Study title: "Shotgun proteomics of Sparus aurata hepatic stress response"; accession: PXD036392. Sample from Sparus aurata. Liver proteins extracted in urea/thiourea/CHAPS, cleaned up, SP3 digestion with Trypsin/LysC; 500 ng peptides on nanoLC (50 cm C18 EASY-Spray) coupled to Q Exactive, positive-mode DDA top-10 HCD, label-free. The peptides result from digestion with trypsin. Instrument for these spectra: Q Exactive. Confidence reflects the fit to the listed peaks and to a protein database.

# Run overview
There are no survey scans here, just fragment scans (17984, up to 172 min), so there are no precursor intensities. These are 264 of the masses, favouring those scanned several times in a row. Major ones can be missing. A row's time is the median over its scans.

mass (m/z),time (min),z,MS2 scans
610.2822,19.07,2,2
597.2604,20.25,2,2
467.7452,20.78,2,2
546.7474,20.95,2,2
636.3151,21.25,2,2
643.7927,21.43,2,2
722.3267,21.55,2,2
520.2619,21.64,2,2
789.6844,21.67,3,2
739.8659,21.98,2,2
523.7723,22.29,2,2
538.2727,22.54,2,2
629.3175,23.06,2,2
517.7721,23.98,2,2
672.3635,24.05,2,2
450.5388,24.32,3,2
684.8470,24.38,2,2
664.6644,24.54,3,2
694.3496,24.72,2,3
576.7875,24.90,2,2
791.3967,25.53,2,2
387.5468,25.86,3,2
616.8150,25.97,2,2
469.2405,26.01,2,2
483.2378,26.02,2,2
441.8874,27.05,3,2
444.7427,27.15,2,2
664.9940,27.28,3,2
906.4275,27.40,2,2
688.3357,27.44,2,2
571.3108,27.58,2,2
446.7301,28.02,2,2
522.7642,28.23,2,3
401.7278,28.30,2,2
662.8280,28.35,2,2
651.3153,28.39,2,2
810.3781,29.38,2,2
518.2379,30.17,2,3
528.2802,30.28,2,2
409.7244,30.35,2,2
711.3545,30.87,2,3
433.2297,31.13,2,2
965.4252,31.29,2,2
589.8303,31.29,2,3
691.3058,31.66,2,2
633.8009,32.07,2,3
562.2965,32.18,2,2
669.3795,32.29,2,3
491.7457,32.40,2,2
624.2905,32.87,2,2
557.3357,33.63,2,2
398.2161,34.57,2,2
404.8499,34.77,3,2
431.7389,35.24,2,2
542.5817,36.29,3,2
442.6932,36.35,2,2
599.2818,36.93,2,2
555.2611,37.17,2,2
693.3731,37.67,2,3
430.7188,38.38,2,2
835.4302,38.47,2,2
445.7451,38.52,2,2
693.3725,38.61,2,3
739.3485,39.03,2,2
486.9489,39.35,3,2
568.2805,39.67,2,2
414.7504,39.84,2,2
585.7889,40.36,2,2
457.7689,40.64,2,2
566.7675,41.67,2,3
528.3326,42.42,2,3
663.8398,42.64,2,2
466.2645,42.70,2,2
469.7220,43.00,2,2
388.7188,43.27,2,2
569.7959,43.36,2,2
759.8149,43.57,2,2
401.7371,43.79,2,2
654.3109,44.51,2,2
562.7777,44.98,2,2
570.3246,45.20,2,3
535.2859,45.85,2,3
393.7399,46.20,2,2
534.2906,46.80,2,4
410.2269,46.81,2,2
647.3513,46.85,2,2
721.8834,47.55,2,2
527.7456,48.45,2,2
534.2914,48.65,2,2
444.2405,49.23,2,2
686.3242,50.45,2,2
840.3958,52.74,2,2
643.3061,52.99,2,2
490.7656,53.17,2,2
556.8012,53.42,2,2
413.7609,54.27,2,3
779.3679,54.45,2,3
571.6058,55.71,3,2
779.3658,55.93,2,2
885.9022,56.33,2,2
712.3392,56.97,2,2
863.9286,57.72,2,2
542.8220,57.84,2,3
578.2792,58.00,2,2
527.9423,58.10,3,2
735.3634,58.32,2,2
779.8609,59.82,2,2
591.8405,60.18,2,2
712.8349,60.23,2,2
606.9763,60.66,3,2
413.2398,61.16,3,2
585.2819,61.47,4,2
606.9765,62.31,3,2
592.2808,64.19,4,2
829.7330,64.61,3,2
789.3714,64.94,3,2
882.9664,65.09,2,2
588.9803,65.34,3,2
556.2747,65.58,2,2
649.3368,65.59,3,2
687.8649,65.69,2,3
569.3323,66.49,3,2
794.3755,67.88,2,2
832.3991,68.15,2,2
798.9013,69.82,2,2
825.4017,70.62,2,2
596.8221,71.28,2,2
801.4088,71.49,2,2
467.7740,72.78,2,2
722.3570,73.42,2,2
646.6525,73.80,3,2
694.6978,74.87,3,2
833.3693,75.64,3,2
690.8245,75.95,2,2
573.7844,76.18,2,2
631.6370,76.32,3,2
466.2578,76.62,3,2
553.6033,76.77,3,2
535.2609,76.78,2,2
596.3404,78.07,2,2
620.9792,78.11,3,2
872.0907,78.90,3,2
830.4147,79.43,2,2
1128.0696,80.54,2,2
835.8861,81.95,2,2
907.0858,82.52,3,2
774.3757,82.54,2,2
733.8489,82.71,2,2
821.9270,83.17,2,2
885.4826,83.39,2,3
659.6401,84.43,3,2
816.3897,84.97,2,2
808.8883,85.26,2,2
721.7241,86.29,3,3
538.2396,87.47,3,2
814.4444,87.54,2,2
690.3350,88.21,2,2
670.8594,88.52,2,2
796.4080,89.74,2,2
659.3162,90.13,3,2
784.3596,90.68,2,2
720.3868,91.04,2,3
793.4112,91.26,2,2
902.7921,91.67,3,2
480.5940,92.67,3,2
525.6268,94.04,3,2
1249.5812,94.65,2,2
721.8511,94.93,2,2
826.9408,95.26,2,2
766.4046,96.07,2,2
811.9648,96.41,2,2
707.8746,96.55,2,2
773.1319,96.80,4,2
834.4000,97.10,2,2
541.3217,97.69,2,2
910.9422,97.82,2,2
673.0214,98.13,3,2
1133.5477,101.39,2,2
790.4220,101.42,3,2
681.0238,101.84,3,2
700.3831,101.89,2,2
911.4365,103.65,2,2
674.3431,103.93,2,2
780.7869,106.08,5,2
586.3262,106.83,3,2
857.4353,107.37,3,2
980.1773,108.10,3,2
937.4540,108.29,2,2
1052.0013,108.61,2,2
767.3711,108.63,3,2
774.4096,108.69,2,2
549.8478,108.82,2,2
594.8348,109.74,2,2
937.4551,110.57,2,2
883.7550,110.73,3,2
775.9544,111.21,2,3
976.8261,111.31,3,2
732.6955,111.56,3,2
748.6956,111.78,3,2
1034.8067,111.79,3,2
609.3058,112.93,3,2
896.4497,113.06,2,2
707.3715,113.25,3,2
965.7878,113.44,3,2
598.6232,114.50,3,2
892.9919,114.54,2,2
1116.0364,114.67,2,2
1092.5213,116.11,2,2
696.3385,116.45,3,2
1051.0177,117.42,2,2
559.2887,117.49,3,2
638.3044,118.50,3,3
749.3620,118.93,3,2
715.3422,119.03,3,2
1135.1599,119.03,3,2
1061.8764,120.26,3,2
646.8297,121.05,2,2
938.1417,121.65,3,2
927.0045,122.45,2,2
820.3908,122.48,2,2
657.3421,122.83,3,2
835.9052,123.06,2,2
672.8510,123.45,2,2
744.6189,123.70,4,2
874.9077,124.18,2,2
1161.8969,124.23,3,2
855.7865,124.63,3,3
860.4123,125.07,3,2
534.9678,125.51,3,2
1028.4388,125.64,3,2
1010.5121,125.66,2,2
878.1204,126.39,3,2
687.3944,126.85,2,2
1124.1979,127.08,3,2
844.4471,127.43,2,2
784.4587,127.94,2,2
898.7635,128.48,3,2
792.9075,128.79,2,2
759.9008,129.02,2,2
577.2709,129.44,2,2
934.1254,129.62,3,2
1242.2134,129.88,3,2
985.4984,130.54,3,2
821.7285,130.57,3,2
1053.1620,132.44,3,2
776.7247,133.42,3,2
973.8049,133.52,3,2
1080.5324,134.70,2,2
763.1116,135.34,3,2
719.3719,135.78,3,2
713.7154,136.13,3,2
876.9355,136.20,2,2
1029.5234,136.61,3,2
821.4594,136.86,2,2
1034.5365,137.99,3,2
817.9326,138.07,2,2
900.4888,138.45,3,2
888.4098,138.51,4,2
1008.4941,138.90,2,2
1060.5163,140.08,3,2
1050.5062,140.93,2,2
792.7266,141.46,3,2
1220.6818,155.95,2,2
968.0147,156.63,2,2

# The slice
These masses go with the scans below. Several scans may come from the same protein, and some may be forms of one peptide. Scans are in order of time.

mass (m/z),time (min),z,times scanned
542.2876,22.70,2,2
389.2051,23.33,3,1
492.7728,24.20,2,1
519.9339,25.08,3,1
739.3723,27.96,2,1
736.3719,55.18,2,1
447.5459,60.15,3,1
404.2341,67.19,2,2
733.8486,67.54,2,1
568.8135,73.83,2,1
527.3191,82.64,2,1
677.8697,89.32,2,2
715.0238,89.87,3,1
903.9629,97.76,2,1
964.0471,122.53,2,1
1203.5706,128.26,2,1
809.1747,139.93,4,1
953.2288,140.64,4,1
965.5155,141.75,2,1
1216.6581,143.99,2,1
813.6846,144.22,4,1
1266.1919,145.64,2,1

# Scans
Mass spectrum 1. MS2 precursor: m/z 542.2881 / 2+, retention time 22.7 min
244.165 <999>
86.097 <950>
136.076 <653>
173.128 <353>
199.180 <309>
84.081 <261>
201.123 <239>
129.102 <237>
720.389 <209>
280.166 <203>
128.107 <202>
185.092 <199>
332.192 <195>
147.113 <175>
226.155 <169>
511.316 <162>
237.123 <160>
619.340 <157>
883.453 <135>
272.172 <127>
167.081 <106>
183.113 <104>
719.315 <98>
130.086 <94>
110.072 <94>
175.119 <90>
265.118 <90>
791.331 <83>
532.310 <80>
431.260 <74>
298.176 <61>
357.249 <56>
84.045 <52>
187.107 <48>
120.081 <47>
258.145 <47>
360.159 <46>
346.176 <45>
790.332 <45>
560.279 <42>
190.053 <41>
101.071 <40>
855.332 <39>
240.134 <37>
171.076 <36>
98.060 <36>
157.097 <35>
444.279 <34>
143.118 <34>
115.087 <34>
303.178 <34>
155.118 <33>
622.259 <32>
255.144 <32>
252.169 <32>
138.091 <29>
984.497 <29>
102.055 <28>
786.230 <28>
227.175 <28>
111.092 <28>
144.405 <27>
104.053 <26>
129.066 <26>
Interpreted peaks: 136.076 imm Y, 173.128 a2, 84.081 imm K-NH3, 201.123 b2, 129.102 y1-H2O, 720.389 y7, 332.192 y3, 147.113 y1, 619.340 y6, 883.453 y8, 183.113 b2-H2O, 130.086 y1-NH3, 532.310 y5, 431.260 y4, 84.045 imm Q-NH3, 258.145 y2-NH3, 346.176 b3-H2O, 101.071 imm Q, 984.497 y9
Best candidate: VTYTSTVGQK
Estimated probability: 0.99
Protein: Protein-glutamine gamma-glutamyltransferase 2 (TGM2, A0A671XHI6)

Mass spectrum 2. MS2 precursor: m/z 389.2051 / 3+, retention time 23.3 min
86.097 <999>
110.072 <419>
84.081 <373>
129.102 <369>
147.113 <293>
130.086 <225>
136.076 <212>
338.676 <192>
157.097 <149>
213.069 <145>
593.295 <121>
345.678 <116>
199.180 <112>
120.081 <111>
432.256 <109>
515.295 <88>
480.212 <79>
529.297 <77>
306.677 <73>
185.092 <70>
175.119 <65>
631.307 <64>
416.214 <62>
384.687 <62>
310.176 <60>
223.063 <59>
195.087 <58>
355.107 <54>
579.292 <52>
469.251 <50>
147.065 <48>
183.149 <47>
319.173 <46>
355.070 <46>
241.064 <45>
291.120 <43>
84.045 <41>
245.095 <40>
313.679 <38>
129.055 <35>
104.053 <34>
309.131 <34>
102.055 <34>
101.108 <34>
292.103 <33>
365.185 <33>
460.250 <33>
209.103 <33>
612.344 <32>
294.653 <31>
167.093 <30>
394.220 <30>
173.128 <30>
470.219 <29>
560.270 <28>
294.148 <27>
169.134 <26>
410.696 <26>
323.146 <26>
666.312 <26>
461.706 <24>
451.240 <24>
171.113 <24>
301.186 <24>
Interpreted peaks: 86.097 imm L/I, 110.072 imm H, 84.081 imm K-NH3, 129.102 y1-H2O, 147.113 y1, 130.086 y1-NH3, 136.076 imm Y, 338.676 b7-NH3 2+, 199.180 a2, 631.307 y5, 384.687 y6 2+, 310.176 y2, 309.131 GNH internal, 101.108 imm K, 209.103 HA internal, 470.219 y8 2+, 560.270 y4, 323.146 NHA internal, 461.706 y8-NH3 2+, 171.113 IG internal
Best candidate: IIGNHASYYK
Estimated probability: 0.99
Protein: 26S proteasome non-ATPase regulatory subunit 13 (PSMD13, A0A671WTY6)

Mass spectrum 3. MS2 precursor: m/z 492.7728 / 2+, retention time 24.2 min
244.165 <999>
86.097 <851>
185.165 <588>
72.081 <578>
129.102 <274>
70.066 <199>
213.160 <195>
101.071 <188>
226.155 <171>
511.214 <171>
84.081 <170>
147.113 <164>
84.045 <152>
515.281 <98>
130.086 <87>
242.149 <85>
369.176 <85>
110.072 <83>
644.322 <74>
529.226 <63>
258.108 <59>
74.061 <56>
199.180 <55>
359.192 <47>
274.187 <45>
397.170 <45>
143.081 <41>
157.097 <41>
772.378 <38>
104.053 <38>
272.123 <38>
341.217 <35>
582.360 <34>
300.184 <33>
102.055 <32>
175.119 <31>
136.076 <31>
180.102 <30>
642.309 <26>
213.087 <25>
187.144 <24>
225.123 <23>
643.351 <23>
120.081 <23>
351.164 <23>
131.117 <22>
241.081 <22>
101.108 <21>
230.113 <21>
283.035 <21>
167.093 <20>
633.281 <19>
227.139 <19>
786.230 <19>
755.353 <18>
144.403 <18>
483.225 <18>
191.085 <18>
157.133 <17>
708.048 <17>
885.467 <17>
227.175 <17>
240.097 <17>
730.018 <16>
Interpreted peaks: 244.165 y2, 86.097 imm L/I, 185.165 a2, 72.081 imm V, 129.102 y1-H2O, 70.066 imm P, 213.160 b2, 101.071 imm Q, 226.155 y2-H2O, 84.081 imm K-NH3, 147.113 y1, 84.045 imm E-H2O, 515.281 y5, 130.086 y1-NH3, 242.149 LQ internal, 369.176 GVDP internal, 644.322 y6, 258.108 QE internal, 359.192 y3, 157.097 GV internal, 772.378 y7, 272.123 GVD internal, 341.217 b3, 102.055 imm E, 213.087 DP internal, 101.108 imm K, 230.113 QE-CO internal, 227.139 y2-NH3, 755.353 y7-NH3, 885.467 y8, 240.097 QE-H2O internal
Best candidate: VLQEGVDPK
Estimated probability: 0.99
Protein: Trifunctional enzyme subunit alpha, mitochondrial (HADHA, A0A671Z208)

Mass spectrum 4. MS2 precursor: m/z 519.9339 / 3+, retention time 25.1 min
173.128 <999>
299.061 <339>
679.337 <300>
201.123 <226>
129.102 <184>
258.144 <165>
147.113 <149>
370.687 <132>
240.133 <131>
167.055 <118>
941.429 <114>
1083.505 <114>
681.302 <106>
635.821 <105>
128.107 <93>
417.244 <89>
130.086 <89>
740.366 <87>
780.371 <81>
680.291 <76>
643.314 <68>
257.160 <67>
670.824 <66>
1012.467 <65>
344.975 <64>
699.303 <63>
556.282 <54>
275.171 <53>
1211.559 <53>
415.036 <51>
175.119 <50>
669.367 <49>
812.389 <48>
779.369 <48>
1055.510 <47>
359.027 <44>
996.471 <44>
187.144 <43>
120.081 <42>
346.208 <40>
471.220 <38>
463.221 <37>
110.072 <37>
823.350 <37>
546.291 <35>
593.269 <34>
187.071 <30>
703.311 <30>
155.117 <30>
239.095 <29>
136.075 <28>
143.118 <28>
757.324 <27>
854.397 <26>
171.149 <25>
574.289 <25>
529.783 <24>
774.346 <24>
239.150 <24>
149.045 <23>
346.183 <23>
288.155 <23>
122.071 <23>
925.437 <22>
Interpreted peaks: 173.128 a2, 679.337 y12 2+, 201.123 b2, 129.102 y1-H2O, 258.144 y2-NH3, 147.113 y1, 635.821 y11 2+, 417.244 y4, 130.086 y1-NH3, 257.160 y2-H2O, 670.824 y12-NH3 2+, 275.171 y2, 346.208 y3, 546.291 y5, 529.783 y9 2+, 288.155 b3
Best candidate: TVSPDRNELEAAQK
Estimated probability: 0.99
Protein: Karyopherin (importin) beta 1 (KPNB1, A0A671W3J0)
Probable second peptide in the scan: NGRVEIIANDQGNR (3+), giving 175.119 y1, 346.183 y3, 556.282 b5, 669.367 b6, 703.311 y6, 774.346 y7

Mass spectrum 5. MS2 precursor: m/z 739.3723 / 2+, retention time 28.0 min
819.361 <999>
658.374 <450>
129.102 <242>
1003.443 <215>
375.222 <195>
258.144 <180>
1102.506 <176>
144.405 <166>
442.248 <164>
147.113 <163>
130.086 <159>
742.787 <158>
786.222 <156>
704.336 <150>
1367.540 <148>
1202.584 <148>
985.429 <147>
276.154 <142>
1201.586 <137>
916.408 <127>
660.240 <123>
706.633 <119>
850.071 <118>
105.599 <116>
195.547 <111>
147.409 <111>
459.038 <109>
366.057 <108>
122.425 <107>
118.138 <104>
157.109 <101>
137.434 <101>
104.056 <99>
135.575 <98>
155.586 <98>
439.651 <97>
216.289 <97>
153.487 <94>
Interpreted peaks: no ion series assigned
Best candidate: unknown

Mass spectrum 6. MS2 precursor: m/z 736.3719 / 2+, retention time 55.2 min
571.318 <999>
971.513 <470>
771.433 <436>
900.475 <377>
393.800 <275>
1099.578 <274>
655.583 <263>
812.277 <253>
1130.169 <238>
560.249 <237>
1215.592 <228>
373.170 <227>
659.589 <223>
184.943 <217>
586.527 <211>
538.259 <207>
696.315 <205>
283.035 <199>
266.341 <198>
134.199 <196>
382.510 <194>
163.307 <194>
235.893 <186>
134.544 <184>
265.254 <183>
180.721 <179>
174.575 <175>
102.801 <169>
Interpreted peaks: 571.318 y5, 971.513 y9, 771.433 y7, 900.475 y8, 1099.578 y10, 373.170 b4
Best candidate: SGIDQAESLPTTPR
Estimated probability: 0.90
Protein: Sulfotransferase (LOC115584909, A0A671VM62)

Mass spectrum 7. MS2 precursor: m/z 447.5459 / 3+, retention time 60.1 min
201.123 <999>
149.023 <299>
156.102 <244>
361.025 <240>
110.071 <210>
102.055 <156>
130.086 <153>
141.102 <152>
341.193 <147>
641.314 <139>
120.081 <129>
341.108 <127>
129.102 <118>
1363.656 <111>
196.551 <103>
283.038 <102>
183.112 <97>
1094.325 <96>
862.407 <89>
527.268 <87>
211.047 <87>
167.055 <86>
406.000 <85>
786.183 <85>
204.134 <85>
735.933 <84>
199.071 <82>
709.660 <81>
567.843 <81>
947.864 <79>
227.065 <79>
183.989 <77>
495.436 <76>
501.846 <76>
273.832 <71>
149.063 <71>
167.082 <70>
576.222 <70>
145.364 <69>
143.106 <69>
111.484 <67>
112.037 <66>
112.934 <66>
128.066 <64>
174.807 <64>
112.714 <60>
Interpreted peaks: 201.123 a2, 110.071 imm H, 102.055 imm E, 130.086 y1-NH3, 341.193 y3, 641.314 y5, 129.102 y1-H2O, 527.268 y4, 204.134 y2
Best candidate: DIEDNLNWHGK
Estimated probability: 0.90
Protein: Transketolase (TKTL2, A0A671UQV0)

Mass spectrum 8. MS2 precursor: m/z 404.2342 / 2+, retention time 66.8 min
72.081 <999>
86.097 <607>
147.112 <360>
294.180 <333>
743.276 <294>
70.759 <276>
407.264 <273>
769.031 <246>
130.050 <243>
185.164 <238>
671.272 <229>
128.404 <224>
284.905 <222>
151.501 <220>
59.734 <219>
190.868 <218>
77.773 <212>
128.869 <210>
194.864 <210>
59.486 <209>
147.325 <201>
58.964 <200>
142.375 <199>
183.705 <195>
Interpreted peaks: no ion series assigned
Best candidate: no confident match

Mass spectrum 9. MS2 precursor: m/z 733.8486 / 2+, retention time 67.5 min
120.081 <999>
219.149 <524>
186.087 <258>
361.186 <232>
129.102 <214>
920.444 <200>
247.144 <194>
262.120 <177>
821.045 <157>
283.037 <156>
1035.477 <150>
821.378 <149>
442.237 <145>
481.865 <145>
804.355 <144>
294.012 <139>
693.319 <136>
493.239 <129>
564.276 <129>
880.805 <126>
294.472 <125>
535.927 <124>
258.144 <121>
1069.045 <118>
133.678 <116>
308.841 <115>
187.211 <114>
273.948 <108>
Interpreted peaks: 120.081 imm F, 219.149 a2, 186.087 NA internal, 361.186 b3, 129.102 y1-H2O, 920.444 y7, 247.144 b2, 262.120 FN internal, 1035.477 y8, 821.378 y6, 804.355 y6-NH3, 693.319 y5, 493.239 y3, 564.276 y4, 258.144 y2-NH3
Best candidate: VFNADVQEAW(diox)QK
Estimated probability: 0.90
Protein: a variant or close relative of Ba1 globin, like (HBE1, A0A671UR14)

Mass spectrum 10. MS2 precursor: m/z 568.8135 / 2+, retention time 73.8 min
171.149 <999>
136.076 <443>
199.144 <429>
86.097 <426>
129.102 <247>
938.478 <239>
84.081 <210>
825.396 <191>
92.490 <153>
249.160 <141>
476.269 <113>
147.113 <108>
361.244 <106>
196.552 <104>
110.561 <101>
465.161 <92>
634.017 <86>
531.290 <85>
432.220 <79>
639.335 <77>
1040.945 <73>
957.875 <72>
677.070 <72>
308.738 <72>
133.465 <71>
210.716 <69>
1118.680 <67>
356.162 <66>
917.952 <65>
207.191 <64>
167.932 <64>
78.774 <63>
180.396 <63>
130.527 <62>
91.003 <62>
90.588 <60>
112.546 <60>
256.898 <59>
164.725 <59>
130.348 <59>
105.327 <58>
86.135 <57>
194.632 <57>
Interpreted peaks: 171.149 a2, 136.076 imm Y, 199.144 b2, 86.097 imm L/I, 129.102 y1-H2O, 938.478 y8, 84.081 imm K-NH3, 825.396 y7, 476.269 y4, 147.113 y1, 361.244 y3, 465.161 GEYD internal, 639.335 y5
Best candidate: VVLGEYDLTK
Estimated probability: 0.99
Protein: Proproteinase E-like (LOC115591486, A0A671WL09)

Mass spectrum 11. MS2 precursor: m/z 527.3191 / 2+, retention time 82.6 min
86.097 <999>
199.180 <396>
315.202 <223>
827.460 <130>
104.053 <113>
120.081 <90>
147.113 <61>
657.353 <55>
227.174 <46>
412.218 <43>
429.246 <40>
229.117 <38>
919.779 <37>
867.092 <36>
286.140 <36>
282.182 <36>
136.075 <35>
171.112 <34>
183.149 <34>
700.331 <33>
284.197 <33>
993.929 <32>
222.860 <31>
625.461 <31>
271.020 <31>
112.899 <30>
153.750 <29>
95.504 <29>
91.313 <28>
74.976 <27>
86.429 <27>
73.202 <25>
Interpreted peaks: 86.097 imm L/I, 199.180 a2, 315.202 y3, 827.460 y8, 147.113 y1, 657.353 y6, 227.174 b2, 412.218 y4-NH3, 429.246 y4, 229.117 ID internal, 286.140 GID internal, 171.112 IG internal, 284.197 b3
Best candidate: IIGIDLNPAK
Estimated probability: 0.99
Protein: Alcohol dehydrogenase class-3 (P79896)

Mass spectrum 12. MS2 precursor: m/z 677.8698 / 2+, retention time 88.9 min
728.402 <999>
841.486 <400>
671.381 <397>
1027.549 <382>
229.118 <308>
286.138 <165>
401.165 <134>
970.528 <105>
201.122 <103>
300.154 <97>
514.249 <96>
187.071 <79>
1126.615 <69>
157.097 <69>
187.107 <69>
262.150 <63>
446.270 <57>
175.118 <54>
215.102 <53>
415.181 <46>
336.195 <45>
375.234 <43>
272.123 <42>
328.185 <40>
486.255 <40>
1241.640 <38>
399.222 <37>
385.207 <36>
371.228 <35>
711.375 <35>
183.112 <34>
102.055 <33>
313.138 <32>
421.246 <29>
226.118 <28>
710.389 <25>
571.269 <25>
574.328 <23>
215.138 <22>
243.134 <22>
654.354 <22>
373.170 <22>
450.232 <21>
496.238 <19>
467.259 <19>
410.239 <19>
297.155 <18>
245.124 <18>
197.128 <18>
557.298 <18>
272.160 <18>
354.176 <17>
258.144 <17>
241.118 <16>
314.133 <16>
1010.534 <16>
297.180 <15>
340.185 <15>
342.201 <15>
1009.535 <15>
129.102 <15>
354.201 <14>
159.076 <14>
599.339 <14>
Interpreted peaks: 728.402 y7, 841.486 y8, 671.381 y6, 1027.549 y10, 229.118 b2, 286.138 VGE internal, 401.165 DVGE internal, 970.528 y9, 201.122 a2, 300.154 GEI internal, 514.249 b5, 187.071 GE internal, 1126.615 y11, 157.097 VG internal, 187.107 DV-CO internal, 262.150 y2, 446.270 y4, 175.118 y1, 215.102 DV internal, 336.195 y6 2+, 375.234 y3, 272.123 DVG internal, 328.185 b3, 486.255 a5, 1241.640 y12, 399.222 VGEI internal, 385.207 b4, 711.375 y7-NH3, 102.055 imm E, 421.246 y8 2+, 226.118 PQ internal, 710.389 y7-H2O, 574.328 y5, 215.138 EI-CO internal, 243.134 EI internal, 654.354 y6-NH3, 496.238 b5-H2O, 410.239 PQAL internal, 297.155 PQA internal, 245.124 y2-NH3, 557.298 y5-NH3, 272.160 ALS internal, 354.176 GPQA internal, 1010.534 y10-H2O 13C, 1009.535 y10-H2O, 129.102 VG-CO internal, 159.076 GE-CO internal
Best candidate: IDVGEIGPQALSR
Estimated probability: 0.99
Protein: Ba1 globin, like (HBE1, A0A671UR14)

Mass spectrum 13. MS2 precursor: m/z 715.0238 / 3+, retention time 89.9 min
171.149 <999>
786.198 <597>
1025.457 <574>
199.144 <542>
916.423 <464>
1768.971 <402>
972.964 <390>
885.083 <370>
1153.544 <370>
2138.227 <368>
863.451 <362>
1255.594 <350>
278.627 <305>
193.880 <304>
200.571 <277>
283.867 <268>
Interpreted peaks: 171.149 a2, 1025.457 y8, 199.144 b2, 916.423 y15 2+, 972.964 y16 2+, 1153.544 y9
Best candidate: VVLGEYDLTKDDSYEQIR
Estimated probability: 0.60
Runners-up: something else (0.40)
Protein: Proproteinase E-like (LOC115591486, A0A671WL09), if the peptide is right

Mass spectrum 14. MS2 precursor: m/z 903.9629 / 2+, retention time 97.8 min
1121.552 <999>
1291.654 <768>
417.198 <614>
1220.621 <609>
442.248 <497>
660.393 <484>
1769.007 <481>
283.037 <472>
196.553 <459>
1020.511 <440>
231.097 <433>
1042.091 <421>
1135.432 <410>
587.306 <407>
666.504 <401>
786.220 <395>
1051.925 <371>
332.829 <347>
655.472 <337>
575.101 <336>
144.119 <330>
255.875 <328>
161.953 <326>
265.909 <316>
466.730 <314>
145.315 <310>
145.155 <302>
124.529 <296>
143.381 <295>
Interpreted peaks: 1121.552 y10, 1291.654 y12, 417.198 b4, 1220.621 y11, 660.393 y6, 1020.511 y9, 587.306 b6
Best candidate: VSTEVAVTNMDLSVVDK
Estimated probability: 0.90
Protein: Dolichyl-diphosphooligosaccharide--protein glycosyltransferase subunit 2 (RPN2, A0A671Z421)

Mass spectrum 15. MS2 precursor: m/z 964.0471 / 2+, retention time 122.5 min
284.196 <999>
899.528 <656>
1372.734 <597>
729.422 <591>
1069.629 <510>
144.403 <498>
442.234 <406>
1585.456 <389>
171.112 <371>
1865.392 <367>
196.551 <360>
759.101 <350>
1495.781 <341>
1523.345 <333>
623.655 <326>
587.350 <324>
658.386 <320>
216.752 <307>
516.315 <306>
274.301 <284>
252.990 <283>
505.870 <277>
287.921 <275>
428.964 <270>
Interpreted peaks: 284.196 b3, 899.528 y10, 1372.734 y15, 729.422 y8, 1069.629 y12, 171.112 b2, 587.350 y6, 658.386 y7, 516.315 y5
Best candidate: VAIVTASTDGIGLAAAQALGK
Estimated probability: 0.90
Protein: Dehydrogenase/reductase (SDR family) member 4 (dhrs4, A0A671UR37)

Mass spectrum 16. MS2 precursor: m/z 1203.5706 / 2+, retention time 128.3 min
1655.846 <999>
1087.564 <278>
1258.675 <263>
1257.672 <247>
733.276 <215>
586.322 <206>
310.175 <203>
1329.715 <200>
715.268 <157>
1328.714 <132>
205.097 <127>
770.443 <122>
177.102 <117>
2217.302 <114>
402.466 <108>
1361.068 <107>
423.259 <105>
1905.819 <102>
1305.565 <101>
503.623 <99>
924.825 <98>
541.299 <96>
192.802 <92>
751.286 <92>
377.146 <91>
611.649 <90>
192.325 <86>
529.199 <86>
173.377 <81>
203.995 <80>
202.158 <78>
Interpreted peaks: 1655.846 y15, 1087.564 y9, 1258.675 y11 13C, 1257.672 y11, 733.276 b8-H2O, 586.322 y4, 310.175 y2, 1329.715 y12 13C, 1328.714 y12, 205.097 b2, 770.443 y6, 177.102 a2, 423.259 y3, 751.286 b8, 377.146 b4
Best candidate: GFGDSTGEPTEAGLTTDALYLYK
Estimated probability: 0.90
Protein: Monoacylglycerol lipase ABHD12b (ABHD12b, A0A023I9E1)

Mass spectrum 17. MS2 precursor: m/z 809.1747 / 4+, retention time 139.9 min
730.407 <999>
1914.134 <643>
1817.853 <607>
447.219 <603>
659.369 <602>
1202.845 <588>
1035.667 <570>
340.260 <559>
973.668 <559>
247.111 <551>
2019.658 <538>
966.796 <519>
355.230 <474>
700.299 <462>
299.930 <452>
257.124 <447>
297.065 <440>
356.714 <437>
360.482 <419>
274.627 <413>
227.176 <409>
Interpreted peaks: 730.407 y7, 447.219 y4, 659.369 y6, 340.260 b3, 257.124 NAA internal, 227.176 b2
Best candidate: LLIVYPWTQRHFSGFGDISTNAAIVANDK
Estimated probability: 0.60
Runners-up: something else (0.40)
Protein: a variant or close relative of Ba1 globin, like (HBE1, A0A671UR14), if the peptide is right

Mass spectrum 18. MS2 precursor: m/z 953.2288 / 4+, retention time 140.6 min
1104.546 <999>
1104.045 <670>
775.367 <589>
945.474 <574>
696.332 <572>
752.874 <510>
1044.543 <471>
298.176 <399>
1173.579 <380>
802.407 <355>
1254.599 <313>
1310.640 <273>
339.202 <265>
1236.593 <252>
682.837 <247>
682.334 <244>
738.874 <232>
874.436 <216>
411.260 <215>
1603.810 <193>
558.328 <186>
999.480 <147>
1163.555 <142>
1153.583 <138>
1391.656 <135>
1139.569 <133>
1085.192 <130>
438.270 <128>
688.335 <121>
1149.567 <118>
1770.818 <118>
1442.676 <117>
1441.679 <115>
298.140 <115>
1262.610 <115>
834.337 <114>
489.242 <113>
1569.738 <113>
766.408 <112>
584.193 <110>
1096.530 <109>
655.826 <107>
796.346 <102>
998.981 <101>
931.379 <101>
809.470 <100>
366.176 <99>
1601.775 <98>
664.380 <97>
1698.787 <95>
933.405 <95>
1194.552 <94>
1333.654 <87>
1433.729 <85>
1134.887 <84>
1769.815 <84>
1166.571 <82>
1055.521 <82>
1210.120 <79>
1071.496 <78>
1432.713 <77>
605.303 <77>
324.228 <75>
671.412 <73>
Interpreted peaks: 1104.546 y20 2+ 13C, 1104.045 y20 2+, 775.367 y7, 945.474 y9, 696.332 b12 2+, 752.874 b13 2+, 1044.543 y10, 298.176 b3, 1173.579 y11, 802.407 b14 2+, 1254.599 b11, 1310.640 y12, 339.202 PIQ internal, 1236.593 b11-H2O, 874.436 y8, 411.260 b4, 1603.810 b14, 558.328 b5, 999.480 y18 2+ 13C, 1153.583 y21 2+, 1391.656 b12, 1139.569 b10, 438.270 VPIQ internal, 688.335 y6, 1770.818 y16 13C, 1442.676 y13 13C, 1441.679 y13, 489.242 y4, 1569.738 y14, 655.826 y12 2+, 998.981 y18 2+, 366.176 DHL internal, 1698.787 y15, 1769.815 y16, 1055.521 y19 2+, 1210.120 y22 2+, 324.228 PIL internal, 671.412 b6
Best candidate: SPILFLHSEDDHLVPIQVAEQMHEVAVSAQNAER
Estimated probability: 0.99
Protein: Monoacylglycerol lipase ABHD12b (ABHD12b, A0A023I9E1)

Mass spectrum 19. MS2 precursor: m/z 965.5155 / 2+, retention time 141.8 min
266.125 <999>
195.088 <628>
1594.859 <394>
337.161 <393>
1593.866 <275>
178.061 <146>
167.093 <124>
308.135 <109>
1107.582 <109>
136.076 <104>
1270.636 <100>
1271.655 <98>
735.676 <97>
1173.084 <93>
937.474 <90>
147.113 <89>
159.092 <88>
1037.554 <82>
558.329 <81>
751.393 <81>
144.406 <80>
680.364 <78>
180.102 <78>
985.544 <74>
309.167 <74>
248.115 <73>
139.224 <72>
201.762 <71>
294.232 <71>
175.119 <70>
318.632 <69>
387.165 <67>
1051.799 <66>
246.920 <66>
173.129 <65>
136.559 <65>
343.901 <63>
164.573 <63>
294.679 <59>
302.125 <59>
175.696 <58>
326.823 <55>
Interpreted peaks: 266.125 b3, 195.088 b2, 1594.859 y14 13C, 337.161 b4, 1593.866 y14, 167.093 a2, 1107.582 y10, 136.076 imm Y, 1270.636 y11, 937.474 y8, 147.113 y1, 159.092 imm W, 558.329 PILYA internal, 751.393 y7, 680.364 y6, 309.167 a4, 248.115 b3-H2O, 387.165 WAE internal
Best candidate: GHAAPILYAVWAEAGYLK
Estimated probability: 0.99
Protein: Transketolase (TKTL2, A0A671UQV0)

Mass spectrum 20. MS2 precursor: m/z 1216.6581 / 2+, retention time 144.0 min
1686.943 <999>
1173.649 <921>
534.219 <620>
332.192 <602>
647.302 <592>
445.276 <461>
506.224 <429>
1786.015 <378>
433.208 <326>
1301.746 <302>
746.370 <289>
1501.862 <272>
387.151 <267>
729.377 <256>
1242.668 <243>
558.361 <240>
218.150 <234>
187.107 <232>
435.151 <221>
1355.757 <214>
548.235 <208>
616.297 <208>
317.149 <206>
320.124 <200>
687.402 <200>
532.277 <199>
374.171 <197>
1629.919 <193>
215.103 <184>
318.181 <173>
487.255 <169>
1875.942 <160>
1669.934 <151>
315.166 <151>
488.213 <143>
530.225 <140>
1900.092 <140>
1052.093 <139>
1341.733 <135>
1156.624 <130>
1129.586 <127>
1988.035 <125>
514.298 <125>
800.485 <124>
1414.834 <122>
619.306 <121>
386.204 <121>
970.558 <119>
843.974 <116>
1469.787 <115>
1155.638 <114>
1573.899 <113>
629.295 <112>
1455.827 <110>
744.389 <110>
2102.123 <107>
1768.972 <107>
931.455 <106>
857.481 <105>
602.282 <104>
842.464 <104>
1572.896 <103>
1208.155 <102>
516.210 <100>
Interpreted peaks: 1686.943 y16, 1173.649 y10, 534.219 b5, 332.192 y3, 647.302 b6, 445.276 y4, 506.224 a5, 1786.015 y17, 433.208 DGFL internal, 1301.746 y11, 746.370 b7, 1501.862 y13, 387.151 b4, 729.377 PEFIEI internal, 558.361 y5, 218.150 y2, 187.107 a2, 616.297 PEFIE internal, 320.124 DGF internal, 687.402 y6, 374.171 PEF internal, 1629.919 y15, 215.103 b2, 318.181 GFL internal, 487.255 PEFI internal, 315.166 y3-NH3, 1052.093 y20 2+, 1156.624 y10-NH3, 1988.035 b19, 800.485 y7, 1414.834 y12, 619.306 a6, 843.974 y16 2+, 1155.638 y10-H2O, 1573.899 y14 13C, 629.295 b6-H2O, 1768.972 y17-NH3, 931.455 b10, 1572.896 y14, 516.210 b5-H2O
Best candidate: DVDGFLVGGASLKPEFIEIINAK
Estimated probability: 0.99
Protein: Triosephosphate isomerase (TPI1, A0A671Y7U2)

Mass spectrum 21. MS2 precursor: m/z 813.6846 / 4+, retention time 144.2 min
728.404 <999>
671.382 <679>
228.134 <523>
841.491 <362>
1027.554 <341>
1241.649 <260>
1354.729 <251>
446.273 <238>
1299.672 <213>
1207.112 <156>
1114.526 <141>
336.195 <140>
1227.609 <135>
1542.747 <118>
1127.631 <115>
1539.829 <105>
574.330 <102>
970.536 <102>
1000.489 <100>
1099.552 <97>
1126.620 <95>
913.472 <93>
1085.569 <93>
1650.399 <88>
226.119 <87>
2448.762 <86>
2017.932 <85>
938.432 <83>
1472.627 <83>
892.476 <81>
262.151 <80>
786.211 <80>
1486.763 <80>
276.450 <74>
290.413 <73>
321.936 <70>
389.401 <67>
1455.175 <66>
Against scan 12, the neutral mass is about 1896.98 Da heavier. The peaks in common include that scan's y6, y6 2+, y7, y8, y9, y10, y11 and y12.
Interpreted peaks: 728.404 y7, 671.382 y6, 228.134 b2, 841.491 y8, 1027.554 y10, 1241.649 y12, 1354.729 y13, 446.273 y4, 1114.526 b10, 336.195 y6 2+, 1227.609 b11, 1127.631 y11 13C, 574.330 y5, 970.536 y9, 1126.620 y11, 226.119 PQ internal, 262.151 y2
Best candidate: VQWSDAERAAIVSLWGKIDVGEIGPQALSR
Estimated probability: 0.99
Protein: a variant or close relative of Ba1 globin, like (HBE1, A0A671UR14)

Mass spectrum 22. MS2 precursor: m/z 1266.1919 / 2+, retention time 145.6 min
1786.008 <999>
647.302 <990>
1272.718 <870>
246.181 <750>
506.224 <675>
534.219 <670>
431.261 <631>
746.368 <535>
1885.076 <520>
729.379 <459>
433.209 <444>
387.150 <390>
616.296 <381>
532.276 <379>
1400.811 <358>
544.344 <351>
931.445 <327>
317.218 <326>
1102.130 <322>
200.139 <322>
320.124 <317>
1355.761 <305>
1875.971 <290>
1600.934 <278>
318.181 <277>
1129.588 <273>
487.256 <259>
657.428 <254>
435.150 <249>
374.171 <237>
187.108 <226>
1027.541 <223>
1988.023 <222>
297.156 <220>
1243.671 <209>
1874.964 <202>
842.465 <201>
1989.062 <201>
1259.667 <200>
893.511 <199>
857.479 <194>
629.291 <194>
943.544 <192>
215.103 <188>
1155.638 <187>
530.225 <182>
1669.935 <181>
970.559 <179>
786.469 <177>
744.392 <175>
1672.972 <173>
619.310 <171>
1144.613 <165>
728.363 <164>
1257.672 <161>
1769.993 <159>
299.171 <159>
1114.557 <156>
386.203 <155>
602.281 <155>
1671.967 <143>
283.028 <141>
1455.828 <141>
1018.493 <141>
Against scan 20, the neutral mass is about 99.07 Da heavier. Shared peaks include that scan's b2, b4, b5, b6, b7, b10 and b19. Moved by the same mass: scan 20's y2 to 317.218 (y3 here), y3 to 431.261 (y4 here), y4 to 544.344 (y5 here), y5 to 657.428 (y6 here), y6 to 786.469 (y7 here).
Interpreted peaks: 1786.008 y17, 647.302 b6, 1272.718 y11, 246.181 y2, 506.224 a5, 534.219 b5, 431.261 y4, 746.368 b7, 1885.076 y18, 729.379 PEFIEI internal, 433.209 DGFL internal, 387.150 b4, 616.296 PEFIE internal, 1400.811 y12, 544.344 y5, 931.445 b10, 317.218 y3, 200.139 AK internal, 320.124 DGF internal, 1875.971 b18 13C, 1600.934 y14, 318.181 GFL internal, 487.256 PEFI internal, 657.428 y6, 374.171 PEF internal, 187.108 a2, 1988.023 b19, 1874.964 b18, 1259.667 b13, 893.511 y17 2+, 629.291 b6-H2O, 215.103 b2, 786.469 y7, 1672.972 y15 13C, 619.310 a6, 728.363 b7-H2O, 1257.672 prec-NH3 2+, 299.171 INA internal, 1671.967 y15
Best candidate: DVDGFLVGGASLKPEFIEIINAKV
Estimated probability: 0.99
Protein: Triosephosphate isomerase (TPI1, A0A671Y7U2)

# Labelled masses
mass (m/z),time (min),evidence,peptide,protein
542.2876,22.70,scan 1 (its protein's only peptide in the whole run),VTYTSTVGQK,TGM2 (rests on one peptide)
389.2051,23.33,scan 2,IIGNHASYYK,PSMD13
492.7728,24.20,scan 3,VLQEGVDPK,HADHA
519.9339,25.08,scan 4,TVSPDRNELEAAQK,KPNB1
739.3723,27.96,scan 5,not assigned,-
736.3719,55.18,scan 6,SGIDQAESLPTTPR,Sulfotransferase (A0A671VM62)
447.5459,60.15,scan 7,DIEDNLNWHGK,TKTL2
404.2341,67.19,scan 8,not assigned,-
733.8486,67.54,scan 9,VFNADVQEAW(diox)QK,a variant or close relative of HBE1
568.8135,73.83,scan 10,VVLGEYDLTK,Proproteinase E-like (A0A671WL09)
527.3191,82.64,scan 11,IIGIDLNPAK,Alcohol dehydrogenase class-3 (P79896)
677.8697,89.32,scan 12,IDVGEIGPQALSR,HBE1
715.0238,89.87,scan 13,VVLGEYDLTKDDSYEQIR (uncertain),"Proproteinase E-like (A0A671WL09), if the peptide is right"
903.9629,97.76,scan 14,VSTEVAVTNMDLSVVDK,RPN2
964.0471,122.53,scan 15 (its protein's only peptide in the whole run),VAIVTASTDGIGLAAAQALGK,dhrs4 (rests on one peptide)
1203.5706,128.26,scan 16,GFGDSTGEPTEAGLTTDALYLYK,ABHD12b
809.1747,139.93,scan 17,LLIVYPWTQRHFSGFGDISTNAAIVANDK (uncertain),"a variant or close relative of HBE1, if the peptide is right"
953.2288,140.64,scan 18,SPILFLHSEDDHLVPIQVAEQMHEVAVSAQNAER,ABHD12b
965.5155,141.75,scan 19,GHAAPILYAVWAEAGYLK,TKTL2
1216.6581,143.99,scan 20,DVDGFLVGGASLKPEFIEIINAK,TPI1
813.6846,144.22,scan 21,VQWSDAERAAIVSLWGKIDVGEIGPQALSR,a variant or close relative of HBE1
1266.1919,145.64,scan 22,DVDGFLVGGASLKPEFIEIINAKV,TPI1

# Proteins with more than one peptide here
- Scans 7 and 19: 2 peptides of Transketolase (TKTL2, A0A671UQV0). These scans cover residues 76-93 and 253-263 of its 626 residues.
- Scans 9, 12 and 21: 3 peptides of Ba1 globin, like (HBE1, A0A671UR14) or of its close relatives. Scan 17 may belong here too.
- Scans 16 and 18: 2 peptides of Monoacylglycerol lipase ABHD12b (ABHD12b, A0A023I9E1). These scans cover residues 167-189 and 283-316 of its 350 residues.
- Scans 20 and 22: 2 peptides of Triosephosphate isomerase (TPI1, A0A671Y7U2). These scans cover residues 215-238 of its 238 residues.